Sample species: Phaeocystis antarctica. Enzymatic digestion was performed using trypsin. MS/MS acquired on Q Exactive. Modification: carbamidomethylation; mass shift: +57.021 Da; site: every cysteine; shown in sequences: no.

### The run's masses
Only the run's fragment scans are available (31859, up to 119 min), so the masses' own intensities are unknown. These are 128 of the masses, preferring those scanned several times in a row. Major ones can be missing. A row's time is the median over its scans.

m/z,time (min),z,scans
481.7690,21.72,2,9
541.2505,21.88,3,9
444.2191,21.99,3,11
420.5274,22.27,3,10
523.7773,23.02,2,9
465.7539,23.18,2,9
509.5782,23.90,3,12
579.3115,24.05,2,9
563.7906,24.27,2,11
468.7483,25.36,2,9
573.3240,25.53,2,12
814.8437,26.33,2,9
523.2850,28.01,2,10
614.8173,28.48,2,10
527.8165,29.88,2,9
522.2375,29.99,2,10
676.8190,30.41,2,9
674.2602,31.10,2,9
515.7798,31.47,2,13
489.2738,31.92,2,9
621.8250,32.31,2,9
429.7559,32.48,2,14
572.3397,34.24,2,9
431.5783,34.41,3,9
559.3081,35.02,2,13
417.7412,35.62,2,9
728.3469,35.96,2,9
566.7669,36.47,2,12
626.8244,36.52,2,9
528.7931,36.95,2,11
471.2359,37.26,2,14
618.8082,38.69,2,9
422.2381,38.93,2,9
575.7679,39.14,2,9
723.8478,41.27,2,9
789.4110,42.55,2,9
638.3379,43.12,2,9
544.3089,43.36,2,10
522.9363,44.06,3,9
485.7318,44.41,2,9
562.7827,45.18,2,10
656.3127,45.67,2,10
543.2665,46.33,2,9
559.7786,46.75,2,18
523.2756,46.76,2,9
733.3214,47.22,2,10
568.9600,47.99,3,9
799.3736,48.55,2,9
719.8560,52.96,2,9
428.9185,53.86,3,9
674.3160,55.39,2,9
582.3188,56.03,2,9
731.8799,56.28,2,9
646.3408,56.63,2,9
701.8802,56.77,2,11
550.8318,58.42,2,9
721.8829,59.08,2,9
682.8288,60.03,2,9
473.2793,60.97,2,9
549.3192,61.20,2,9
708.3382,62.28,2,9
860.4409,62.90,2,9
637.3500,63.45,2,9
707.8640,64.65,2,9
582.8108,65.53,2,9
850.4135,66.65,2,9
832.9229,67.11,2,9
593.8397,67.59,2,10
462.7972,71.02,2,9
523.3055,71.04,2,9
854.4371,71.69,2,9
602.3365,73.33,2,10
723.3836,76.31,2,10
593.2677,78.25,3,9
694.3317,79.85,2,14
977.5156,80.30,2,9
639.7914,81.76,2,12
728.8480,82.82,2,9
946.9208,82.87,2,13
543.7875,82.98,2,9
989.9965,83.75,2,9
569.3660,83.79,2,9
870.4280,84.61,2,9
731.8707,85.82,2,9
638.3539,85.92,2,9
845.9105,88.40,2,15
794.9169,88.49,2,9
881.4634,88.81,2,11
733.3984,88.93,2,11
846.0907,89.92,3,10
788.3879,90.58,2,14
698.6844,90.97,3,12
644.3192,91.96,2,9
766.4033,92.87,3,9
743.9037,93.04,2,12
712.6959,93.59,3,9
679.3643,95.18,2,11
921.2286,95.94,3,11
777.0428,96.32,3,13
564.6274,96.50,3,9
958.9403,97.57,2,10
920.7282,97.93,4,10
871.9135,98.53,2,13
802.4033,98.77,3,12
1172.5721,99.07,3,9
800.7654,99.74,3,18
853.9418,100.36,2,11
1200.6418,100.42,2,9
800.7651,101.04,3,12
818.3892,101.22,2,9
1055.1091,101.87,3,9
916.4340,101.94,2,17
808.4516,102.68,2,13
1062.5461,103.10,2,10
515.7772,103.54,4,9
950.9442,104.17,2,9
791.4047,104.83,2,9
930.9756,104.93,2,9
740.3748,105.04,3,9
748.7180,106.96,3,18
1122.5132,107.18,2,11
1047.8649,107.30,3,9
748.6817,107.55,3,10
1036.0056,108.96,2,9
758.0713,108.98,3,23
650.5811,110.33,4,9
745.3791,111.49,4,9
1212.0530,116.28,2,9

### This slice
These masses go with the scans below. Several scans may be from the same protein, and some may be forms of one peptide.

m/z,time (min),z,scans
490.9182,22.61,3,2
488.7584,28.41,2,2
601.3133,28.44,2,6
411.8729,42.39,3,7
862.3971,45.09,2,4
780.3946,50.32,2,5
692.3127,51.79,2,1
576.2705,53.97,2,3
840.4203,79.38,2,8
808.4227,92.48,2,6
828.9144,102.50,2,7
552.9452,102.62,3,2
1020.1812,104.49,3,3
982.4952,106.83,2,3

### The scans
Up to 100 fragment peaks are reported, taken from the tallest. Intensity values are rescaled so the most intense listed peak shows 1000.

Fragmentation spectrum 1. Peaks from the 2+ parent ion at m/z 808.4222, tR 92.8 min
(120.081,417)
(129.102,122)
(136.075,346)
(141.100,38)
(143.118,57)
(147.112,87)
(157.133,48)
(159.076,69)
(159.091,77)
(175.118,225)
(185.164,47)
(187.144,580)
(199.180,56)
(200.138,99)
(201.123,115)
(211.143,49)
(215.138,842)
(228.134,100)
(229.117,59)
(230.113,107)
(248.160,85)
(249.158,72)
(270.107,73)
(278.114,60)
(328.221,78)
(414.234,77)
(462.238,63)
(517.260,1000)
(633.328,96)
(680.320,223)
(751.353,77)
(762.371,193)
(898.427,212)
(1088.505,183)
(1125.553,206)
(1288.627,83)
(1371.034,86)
Peak assignments:
- 147.112: y1
- 248.160: y2
- 517.260: y5
- 680.320: y6
- 751.353: y7
- 898.427: y8
- 1125.553: y11
- 1288.627: y12
- 215.138: b2
- 328.221: b3
- 129.102: y1-18
- 187.144: a2
- 228.134: int GGI
- 270.107: int PGD
- 278.114: int YGG
- 120.081: Imm-F
- 136.075: Imm-Y
Peptide candidates:
1. TLLYGGIFAYPGDTK, probability 99%
From: fructose-bisphosphatase (PANT1444_LOCUS13272, A0A7S0EVS8)

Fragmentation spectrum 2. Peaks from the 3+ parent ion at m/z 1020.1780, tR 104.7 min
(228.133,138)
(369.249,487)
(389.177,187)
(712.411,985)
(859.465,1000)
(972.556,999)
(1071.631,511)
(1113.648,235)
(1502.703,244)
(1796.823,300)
Peak assignments:
- 712.411: y7
- 972.556: y9
- 1071.631: y10
- 369.249: b4
- 228.133: int LN
Peptide candidates:
1. AIALLNEPVAGADDCDSFQVIFPAAQVAR, probability 60%
2. another sequence or form, probability 40%
From: Rab GDP dissociation inhibitor (PANT1444_LOCUS17475, A0A7S0HWU8), if the peptide is right

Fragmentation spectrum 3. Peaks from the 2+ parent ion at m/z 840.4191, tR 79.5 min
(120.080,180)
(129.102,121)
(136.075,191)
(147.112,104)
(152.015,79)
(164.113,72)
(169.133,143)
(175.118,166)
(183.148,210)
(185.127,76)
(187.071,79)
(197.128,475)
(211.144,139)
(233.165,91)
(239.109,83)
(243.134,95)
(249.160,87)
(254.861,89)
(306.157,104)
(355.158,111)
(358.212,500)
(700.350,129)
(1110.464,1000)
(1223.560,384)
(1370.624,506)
Peak assignments:
- 175.118: y1
- 306.157: y2
- 1110.464: y10
- 1223.560: y11
- 1370.624: y12
- 197.128: b2
- 169.133: a2
- 183.148: int PI-28
- 211.144: int PI
- 358.212: int PIF
- 120.080: Imm-F
Peptide candidates:
1. VPIFLGSTDDVTEMR, probability 90%
From: fructose-bisphosphatase (PANT1444_LOCUS13272, A0A7S0EVS8)

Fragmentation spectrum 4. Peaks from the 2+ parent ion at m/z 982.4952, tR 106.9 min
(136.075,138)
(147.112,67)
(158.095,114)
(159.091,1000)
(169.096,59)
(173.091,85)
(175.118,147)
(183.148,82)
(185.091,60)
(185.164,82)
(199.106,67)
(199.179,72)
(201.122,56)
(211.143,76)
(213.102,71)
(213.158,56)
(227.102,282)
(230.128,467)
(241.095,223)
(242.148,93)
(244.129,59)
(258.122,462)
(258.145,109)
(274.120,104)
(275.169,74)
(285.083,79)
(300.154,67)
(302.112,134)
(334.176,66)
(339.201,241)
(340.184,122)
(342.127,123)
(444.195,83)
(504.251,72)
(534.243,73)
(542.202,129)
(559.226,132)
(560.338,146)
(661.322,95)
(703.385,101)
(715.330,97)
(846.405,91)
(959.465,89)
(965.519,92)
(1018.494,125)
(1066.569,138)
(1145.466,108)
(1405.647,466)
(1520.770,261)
Peak assignments:
- 147.112: y1
- 275.169: y2
- 560.338: y5
- 965.519: y8
- 1066.569: y9
- 1520.770: y13
- 258.122: b2
- 444.195: b3
- 559.226: b4
- 258.145: y2-17
- 230.128: a2
- 173.091: int TA
- 199.106: int PE-28
- 227.102: int PE
- 242.148: int IQ
- 302.112: int WD
- 340.184: int PEL
- 342.127: int DPE
- 136.075: Imm-Y
- 159.091: Imm-W
Peptide candidates:
1. WAWDPELTEYITAIQK, probability 99%
From: fructose-bisphosphatase (PANT1444_LOCUS13272, A0A7S0EVS8)

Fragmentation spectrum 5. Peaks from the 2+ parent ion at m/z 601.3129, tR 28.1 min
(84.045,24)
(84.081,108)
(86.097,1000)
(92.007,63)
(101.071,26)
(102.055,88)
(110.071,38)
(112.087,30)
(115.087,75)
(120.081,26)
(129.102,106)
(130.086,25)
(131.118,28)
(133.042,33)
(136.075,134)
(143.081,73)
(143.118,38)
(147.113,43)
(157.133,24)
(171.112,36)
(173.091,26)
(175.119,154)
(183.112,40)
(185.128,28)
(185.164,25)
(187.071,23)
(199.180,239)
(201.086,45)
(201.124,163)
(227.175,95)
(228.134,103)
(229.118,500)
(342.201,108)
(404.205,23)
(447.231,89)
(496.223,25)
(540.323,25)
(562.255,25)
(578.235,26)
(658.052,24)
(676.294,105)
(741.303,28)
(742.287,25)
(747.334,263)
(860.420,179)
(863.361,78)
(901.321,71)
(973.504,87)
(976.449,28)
Peak assignments:
- 175.119: y1
- 447.231: y4
- 562.255: y5
- 676.294: y6
- 747.334: y7
- 860.420: y8
- 973.504: y9
- 229.118: b2
- 342.201: b3
- 201.124: a2
- 157.133: int IA-28
- 185.128: int IA
- 199.180: int II-28
- 227.175: int II
- 84.045: Imm-E-18
- 86.097: Imm-L/I
- 101.071: Imm-Q
- 102.055: Imm-E
- 112.087: Imm-R-17
Peptide candidates:
1. VEIIANDQGSR, probability 99%
From: Heat shock protein 70 (PANT1444_LOCUS8550, A0A7S0EHN2)

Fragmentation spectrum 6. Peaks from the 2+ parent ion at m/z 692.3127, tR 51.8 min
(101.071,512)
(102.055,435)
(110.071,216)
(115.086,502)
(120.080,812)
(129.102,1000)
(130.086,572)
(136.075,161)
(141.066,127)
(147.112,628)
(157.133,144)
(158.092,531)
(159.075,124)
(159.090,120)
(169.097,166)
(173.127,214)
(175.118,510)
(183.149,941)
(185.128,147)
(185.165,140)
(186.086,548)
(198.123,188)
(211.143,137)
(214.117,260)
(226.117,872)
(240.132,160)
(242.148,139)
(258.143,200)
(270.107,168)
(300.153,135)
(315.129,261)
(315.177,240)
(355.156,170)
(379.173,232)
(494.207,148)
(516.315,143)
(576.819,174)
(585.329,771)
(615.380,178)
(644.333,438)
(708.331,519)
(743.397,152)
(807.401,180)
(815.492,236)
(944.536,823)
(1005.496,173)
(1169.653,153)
Peak assignments:
- 175.118: y1
- 379.173: y3
- 494.207: y4
- 708.331: y6
- 807.401: y7
- 186.086: b2
- 315.129: b3
- 315.177: y3-64
- 644.333: y6-64
- 743.397: y7-64
- 1005.496: y9-64
- 158.092: a2
- 102.055: Imm-E
- 120.080: Imm-F
Peptide candidates:
1. NAEDFVTIDGM(ox)R, probability 99%
From: AMP-dependent synthetase/ligase domain-containing protein (PANT1444_LOCUS4087, A0A7S0E8W3)

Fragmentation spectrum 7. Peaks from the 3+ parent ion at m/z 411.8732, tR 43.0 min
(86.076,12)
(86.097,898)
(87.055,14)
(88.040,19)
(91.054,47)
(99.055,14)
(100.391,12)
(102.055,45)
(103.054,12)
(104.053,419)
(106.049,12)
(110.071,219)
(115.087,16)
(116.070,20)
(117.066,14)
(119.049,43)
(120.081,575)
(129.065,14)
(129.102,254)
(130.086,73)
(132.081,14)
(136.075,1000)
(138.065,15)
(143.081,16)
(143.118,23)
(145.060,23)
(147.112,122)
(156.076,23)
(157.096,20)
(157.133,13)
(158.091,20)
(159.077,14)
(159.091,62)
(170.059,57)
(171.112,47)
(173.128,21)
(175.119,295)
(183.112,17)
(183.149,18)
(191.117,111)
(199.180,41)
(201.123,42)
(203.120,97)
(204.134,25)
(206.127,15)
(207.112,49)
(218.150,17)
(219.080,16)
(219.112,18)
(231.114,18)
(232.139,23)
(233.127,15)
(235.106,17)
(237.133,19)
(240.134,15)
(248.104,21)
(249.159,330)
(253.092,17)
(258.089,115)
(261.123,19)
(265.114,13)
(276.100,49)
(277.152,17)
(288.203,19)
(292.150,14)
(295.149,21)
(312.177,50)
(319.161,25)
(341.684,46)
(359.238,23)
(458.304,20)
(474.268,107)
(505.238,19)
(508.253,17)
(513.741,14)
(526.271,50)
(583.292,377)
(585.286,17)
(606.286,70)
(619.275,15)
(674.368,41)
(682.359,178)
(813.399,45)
Peak assignments:
- 175.119: y1
- 312.177: y2
- 206.127: y3^2+
- 526.271: y4
- 583.292: y5
- 292.150: y5^2+
- 682.359: y6
- 341.684: y6^2+
- 813.399: y7
- 277.152: b2
- 158.091: y1-17
- 295.149: y2-17
- 249.159: a2
- 117.066: int GS-28
- 129.102: int VG-28
- 143.118: int IG-28
- 145.060: int GS
- 157.096: int VG
- 171.112: int IG
- 203.120: int MV-28
- 219.080: int SM
- 231.114: int MV
- 237.133: int VH
- 258.089: int GSM-18
- 276.100: int GSM
- 86.097: Imm-L/I
- 88.040: Imm-D
- 104.053: Imm-M
- 110.071: Imm-H
- 136.075: Imm-Y
Peptide candidates:
1. YIGSMVGDVHR, probability 99%
From: fructose-bisphosphatase (PANT1444_LOCUS13272, A0A7S0EVS8)

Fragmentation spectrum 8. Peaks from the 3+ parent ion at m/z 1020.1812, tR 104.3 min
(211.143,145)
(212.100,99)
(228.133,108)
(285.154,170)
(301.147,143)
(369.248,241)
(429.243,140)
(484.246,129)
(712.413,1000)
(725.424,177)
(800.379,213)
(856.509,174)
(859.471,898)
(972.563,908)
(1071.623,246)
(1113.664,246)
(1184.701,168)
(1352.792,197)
Peak assignments:
- 712.413: y7
- 859.471: y8
- 972.563: y9
- 1071.623: y10
- 369.248: b4
- 725.424: b7
- 228.133: int LN
Peptide candidates:
1. AIALLNEPVAGADDCDSFQVIFPAAQVAR, probability 60%
2. another sequence or form, probability 40%
From: Rab GDP dissociation inhibitor (PANT1444_LOCUS17475, A0A7S0HWU8), if the peptide is right

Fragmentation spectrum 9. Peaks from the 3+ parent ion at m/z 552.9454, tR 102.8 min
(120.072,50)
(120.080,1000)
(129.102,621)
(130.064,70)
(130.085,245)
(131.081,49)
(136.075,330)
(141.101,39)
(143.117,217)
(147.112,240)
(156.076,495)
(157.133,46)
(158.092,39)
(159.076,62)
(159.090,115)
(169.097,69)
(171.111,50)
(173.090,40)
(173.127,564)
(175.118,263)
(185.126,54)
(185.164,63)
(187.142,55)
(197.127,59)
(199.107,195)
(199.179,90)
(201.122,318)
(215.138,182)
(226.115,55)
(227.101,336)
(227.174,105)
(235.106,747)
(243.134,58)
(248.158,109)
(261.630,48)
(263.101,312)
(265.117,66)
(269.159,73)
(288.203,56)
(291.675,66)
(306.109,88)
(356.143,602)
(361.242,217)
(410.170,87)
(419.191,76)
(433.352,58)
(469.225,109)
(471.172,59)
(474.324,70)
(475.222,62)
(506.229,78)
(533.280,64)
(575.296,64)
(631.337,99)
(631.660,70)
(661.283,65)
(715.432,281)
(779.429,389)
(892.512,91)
Peak assignments:
- 147.112: y1
- 248.158: y2
- 361.242: y3
- 474.324: y4
- 779.429: y7
- 892.512: y8
- 263.101: b2
- 410.170: b3
- 129.102: y1-18
- 130.085: y1-17
- 715.432: y7-64
- 235.106: a2
- 306.109: int SAM(ox)
- 356.143: int PEE
- 419.191: int ISAM(ox)
- 469.225: int PEEI
- 120.080: Imm-F
Peptide candidates:
1. DFFPEEISAM(ox)ILTK, probability 99%
From: Heat shock protein 70 (PANT1444_LOCUS8552, A0A7S0HJD5)

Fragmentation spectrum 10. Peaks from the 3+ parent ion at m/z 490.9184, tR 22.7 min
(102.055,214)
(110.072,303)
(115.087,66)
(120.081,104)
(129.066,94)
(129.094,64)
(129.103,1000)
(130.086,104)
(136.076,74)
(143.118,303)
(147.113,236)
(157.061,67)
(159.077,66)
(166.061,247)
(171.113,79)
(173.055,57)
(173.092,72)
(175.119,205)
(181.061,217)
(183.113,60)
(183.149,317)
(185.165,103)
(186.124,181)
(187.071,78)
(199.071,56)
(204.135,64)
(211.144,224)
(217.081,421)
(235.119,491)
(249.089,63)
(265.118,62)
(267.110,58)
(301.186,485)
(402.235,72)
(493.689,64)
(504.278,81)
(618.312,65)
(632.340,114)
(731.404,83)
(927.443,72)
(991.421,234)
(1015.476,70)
Peak assignments:
- 147.113: y1
- 204.135: y2
- 301.186: y3
- 402.235: y4
- 618.312: y6
- 186.124: b2
- 129.103: y1-18
- 130.086: y1-17
- 102.055: Imm-E
Peptide candidates:
1. GKPIVGEDGSETPGK, probability 90%
From: ABC transporter domain-containing protein (PANT1444_LOCUS11030, A0A7S0ENA9)

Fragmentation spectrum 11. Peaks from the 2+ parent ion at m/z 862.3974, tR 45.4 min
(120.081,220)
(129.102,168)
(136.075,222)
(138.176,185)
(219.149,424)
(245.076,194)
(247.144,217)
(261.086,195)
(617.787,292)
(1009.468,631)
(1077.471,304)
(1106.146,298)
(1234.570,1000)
Peak assignments:
- 1009.468: y10
- 1234.570: y13
- 617.787: y13^2+
- 247.144: b2
- 219.149: a2
- 120.081: Imm-F
Peptide candidates:
1. FVDQPGATACVGGMTGR, probability 60%
2. another sequence or form, probability 40%
From: RRM domain-containing protein (PANT1444_LOCUS18097, A0A7S0HYH2), if the peptide is right

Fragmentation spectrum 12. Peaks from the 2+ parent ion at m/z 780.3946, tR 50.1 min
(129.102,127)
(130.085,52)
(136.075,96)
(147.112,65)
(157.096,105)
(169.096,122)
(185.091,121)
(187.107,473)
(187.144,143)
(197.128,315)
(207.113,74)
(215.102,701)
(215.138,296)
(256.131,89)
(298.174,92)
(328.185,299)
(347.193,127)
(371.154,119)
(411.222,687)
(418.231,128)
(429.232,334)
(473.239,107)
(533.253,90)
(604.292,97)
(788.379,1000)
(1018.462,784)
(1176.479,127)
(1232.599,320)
Peak assignments:
- 147.112: y1
- 347.193: y3
- 418.231: y4
- 533.253: y5
- 604.292: y6
- 788.379: y8
- 1018.462: y10
- 1232.599: y12
- 215.102: b2
- 328.185: b3
- 429.232: b4
- 129.102: y1-18
- 130.085: y1-17
- 411.222: b4-18
- 187.107: a2
- 157.096: int PS-28
- 185.091: int PS
- 187.144: int IT-28
- 197.128: int IT-18
- 215.138: int IT
- 371.154: int PSAD
Peptide candidates:
1. DVITITEPSADAAEK, probability 99%
From: AMP-dependent synthetase/ligase domain-containing protein (PANT1444_LOCUS4087, A0A7S0E8W3)

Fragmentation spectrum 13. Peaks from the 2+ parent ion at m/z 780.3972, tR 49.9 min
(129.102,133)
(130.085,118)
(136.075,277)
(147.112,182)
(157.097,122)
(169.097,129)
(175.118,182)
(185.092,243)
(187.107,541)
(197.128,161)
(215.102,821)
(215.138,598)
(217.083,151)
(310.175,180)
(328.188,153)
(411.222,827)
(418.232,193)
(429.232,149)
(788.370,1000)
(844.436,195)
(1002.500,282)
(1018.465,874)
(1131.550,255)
Same precursor as scan 12 and at about the same time. Shared peaks include that scan's b2, b3, b4, y1, y4, y8 and y10.
Peak assignments:
- 147.112: y1
- 418.232: y4
- 788.370: y8
- 1018.465: y10
- 1131.550: y11
- 215.102: b2
- 328.188: b3
- 429.232: b4
- 129.102: y1-18
- 130.085: y1-17
- 310.175: b3-18
- 411.222: b4-18
- 187.107: a2
- 157.097: int PS-28
- 185.092: int PS
- 197.128: int IT-18
- 215.138: int IT
Peptide candidates:
1. DVITITEPSADAAEK, probability 99%
From: AMP-dependent synthetase/ligase domain-containing protein (PANT1444_LOCUS4087, A0A7S0E8W3)

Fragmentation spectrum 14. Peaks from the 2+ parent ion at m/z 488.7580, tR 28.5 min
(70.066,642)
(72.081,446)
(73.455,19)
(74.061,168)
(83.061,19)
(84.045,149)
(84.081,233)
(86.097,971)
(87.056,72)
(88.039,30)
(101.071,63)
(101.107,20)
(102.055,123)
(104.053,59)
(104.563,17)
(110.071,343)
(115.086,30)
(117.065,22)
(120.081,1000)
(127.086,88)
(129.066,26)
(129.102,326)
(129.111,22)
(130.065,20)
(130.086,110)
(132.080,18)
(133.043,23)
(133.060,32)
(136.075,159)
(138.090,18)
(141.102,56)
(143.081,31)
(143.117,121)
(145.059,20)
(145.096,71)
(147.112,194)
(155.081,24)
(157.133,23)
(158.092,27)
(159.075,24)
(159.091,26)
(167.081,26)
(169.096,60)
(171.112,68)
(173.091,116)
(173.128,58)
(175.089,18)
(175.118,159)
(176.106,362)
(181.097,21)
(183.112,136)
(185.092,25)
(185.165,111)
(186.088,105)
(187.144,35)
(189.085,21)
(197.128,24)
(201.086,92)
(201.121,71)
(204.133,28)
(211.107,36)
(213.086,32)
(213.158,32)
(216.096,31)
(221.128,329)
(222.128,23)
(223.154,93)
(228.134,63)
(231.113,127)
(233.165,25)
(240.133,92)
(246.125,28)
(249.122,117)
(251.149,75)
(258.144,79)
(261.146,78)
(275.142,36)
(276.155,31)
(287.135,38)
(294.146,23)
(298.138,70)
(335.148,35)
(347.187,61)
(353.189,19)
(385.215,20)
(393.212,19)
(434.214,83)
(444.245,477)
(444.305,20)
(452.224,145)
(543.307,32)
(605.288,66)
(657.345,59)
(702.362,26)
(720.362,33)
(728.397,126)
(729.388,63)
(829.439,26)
Peak assignments:
- 147.112: y1
- 276.155: y2
- 347.187: y3
- 444.245: y4
- 543.307: y5
- 657.345: y6
- 728.397: y7
- 829.439: y8
- 249.122: b2
- 129.102: y1-18
- 130.086: y1-17
- 258.144: y2-18
- 231.113: b2-18
- 221.128: a2
- 287.135: int TAN
- 298.138: int PAE
- 70.066: Imm-P
- 72.081: Imm-V
- 74.061: Imm-T
- 84.045: Imm-E-18
- 84.081: Imm-K-17
- 87.056: Imm-N
- 101.107: Imm-K
- 102.055: Imm-E
- 120.081: Imm-F
Peptide candidates:
1. FTANVPAEK, probability 99%
From: Chloroplast light harvesting protein (PANT1444_LOCUS19398, A0A7S0I1R4)

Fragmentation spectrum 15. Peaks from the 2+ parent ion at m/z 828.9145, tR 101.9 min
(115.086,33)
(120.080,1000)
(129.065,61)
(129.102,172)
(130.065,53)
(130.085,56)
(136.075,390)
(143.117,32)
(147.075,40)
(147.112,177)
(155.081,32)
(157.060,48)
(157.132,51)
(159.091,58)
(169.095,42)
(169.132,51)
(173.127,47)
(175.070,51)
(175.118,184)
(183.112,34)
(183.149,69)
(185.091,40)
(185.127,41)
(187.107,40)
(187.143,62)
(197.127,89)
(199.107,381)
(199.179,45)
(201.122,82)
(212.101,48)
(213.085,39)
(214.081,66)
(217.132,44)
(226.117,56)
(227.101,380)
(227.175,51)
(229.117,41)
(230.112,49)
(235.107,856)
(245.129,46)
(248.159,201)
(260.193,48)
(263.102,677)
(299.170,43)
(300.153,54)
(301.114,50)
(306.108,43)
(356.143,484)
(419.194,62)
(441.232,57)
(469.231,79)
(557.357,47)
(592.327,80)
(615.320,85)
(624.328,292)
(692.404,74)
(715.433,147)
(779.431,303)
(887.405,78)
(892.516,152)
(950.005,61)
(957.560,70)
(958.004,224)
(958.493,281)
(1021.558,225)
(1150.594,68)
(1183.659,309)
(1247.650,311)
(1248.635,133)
The same neutral mass as scan 9, at another charge. Recurring here: that scan's b2, y1, y2, y7 and y8.
Peak assignments:
- 147.112: y1
- 248.159: y2
- 692.404: y6
- 779.431: y7
- 892.516: y8
- 1021.558: y9
- 1150.594: y10
- 1247.650: y11
- 624.328: y11^2+
- 263.102: b2
- 129.102: y1-18
- 130.085: y1-17
- 715.433: y7-64
- 957.560: y9-64
- 1183.659: y11-64
- 592.327: y11-64^2+
- 615.320: y11-18^2+
- 235.107: a2
- 173.127: int IS-28
- 183.112: int IS-18
- 199.107: int PE-28
- 199.179: int IL-28
- 201.122: int IS
- 217.132: int FP-28
- 227.101: int PE
- 227.175: int IL
- 245.129: int FP
- 306.108: int SAM(ox)
- 356.143: int PEE
- 419.194: int ISAM(ox)
- 469.231: int PEEI
- 120.080: Imm-F
Peptide candidates:
1. DFFPEEISAM(ox)ILTK, probability 99%
From: Heat shock protein 70 (PANT1444_LOCUS8552, A0A7S0HJD5)

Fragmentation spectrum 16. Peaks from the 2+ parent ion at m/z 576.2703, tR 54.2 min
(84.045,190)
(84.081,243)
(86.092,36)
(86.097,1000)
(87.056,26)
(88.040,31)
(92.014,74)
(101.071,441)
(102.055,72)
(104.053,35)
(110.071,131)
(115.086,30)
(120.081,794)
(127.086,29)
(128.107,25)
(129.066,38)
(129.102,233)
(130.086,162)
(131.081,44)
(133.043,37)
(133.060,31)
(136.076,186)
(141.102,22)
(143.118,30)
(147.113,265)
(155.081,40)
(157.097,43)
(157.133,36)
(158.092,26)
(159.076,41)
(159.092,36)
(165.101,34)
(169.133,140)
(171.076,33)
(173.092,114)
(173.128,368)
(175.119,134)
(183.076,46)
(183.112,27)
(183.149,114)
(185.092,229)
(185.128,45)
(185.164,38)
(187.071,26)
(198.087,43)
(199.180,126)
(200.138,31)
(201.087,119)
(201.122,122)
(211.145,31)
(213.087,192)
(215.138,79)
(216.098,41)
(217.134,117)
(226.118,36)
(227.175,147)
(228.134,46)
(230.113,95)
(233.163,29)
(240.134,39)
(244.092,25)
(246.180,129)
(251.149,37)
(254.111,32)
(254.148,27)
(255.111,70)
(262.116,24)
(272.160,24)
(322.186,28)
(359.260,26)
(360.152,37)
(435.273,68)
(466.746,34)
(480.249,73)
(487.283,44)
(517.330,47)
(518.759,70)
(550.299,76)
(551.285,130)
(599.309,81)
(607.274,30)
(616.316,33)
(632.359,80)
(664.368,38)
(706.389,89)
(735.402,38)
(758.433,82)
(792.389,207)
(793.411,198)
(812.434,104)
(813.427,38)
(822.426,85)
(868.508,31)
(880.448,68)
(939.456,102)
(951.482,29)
Peak assignments:
- 147.113: y1
- 246.180: y2
- 359.260: y3
- 517.330: y5
- 632.359: y6
- 792.389: y7
- 939.456: y8
- 518.759: y9^2+
- 213.087: b2
- 360.152: b3
- 129.102: y1-18
- 130.086: y1-17
- 88.040: a1
- 185.092: a2
- 254.148: int ASL-18
- 272.160: int ASL
- 84.081: Imm-K-17
- 86.097: Imm-L/I
- 120.081: Imm-F
- 133.043: Imm-C(cam)
Peptide candidates:
1. DPFCDASLVK, probability 90%
From: CHRD domain-containing protein (PANT1444_LOCUS20032, A0A7S0I388)
Probably mixed in: EAASSGVDIFR (2+), giving y1 175.119, b2 201.087, y2 322.186, y3 435.273, y4 550.299, y6 706.389, y8 880.448, y9 951.482

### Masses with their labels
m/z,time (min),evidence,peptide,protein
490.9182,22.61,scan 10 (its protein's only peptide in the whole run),GKPIVGEDGSETPGK,ABC transporter domain-containing protein (A0A7S0ENA9) (rests on one peptide)
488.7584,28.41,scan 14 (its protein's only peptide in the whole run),FTANVPAEK,Chloroplast light harvesting protein (A0A7S0I1R4) (rests on one peptide)
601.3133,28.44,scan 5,VEIIANDQGSR,Heat shock protein 70 (A0A7S0EHN2)
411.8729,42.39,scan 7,YIGSMVGDVHR,fructose-bisphosphatase (A0A7S0EVS8)
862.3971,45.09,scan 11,FVDQPGATACVGGMTGR (uncertain),"RRM domain-containing protein (A0A7S0HYH2), if the peptide is right"
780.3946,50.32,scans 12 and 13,DVITITEPSADAAEK,AMP-dependent synthetase/ligase domain-containing protein (A0A7S0E8W3)
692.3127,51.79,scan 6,NAEDFVTIDGM(ox)R,AMP-dependent synthetase/ligase domain-containing protein (A0A7S0E8W3)
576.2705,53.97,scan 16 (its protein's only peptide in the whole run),DPFCDASLVK,CHRD domain-containing protein (A0A7S0I388) (rests on one peptide)
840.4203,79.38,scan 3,VPIFLGSTDDVTEMR,fructose-bisphosphatase (A0A7S0EVS8)
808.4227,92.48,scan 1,TLLYGGIFAYPGDTK,fructose-bisphosphatase (A0A7S0EVS8)
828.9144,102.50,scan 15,DFFPEEISAM(ox)ILTK,Heat shock protein 70 (A0A7S0HJD5)
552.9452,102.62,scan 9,DFFPEEISAM(ox)ILTK,Heat shock protein 70 (A0A7S0HJD5)
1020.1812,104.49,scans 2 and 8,AIALLNEPVAGADDCDSFQVIFPAAQVAR (uncertain),"Rab GDP dissociation inhibitor (A0A7S0HWU8), if the peptide is right"
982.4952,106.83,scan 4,WAWDPELTEYITAIQK,fructose-bisphosphatase (A0A7S0EVS8)

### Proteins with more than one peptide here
- Scans 1, 3, 4 and 7: 4 peptides of fructose-bisphosphatase (PANT1444_LOCUS13272, A0A7S0EVS8). These scans cover residues 105-120, 133-158 and 210-224 of its 230 residues.
- Scans 6, 12 and 13: 2 peptides of AMP-dependent synthetase/ligase domain-containing protein (PANT1444_LOCUS4087, A0A7S0E8W3). These scans cover residues 192-206 and 532-543 of its 574 residues.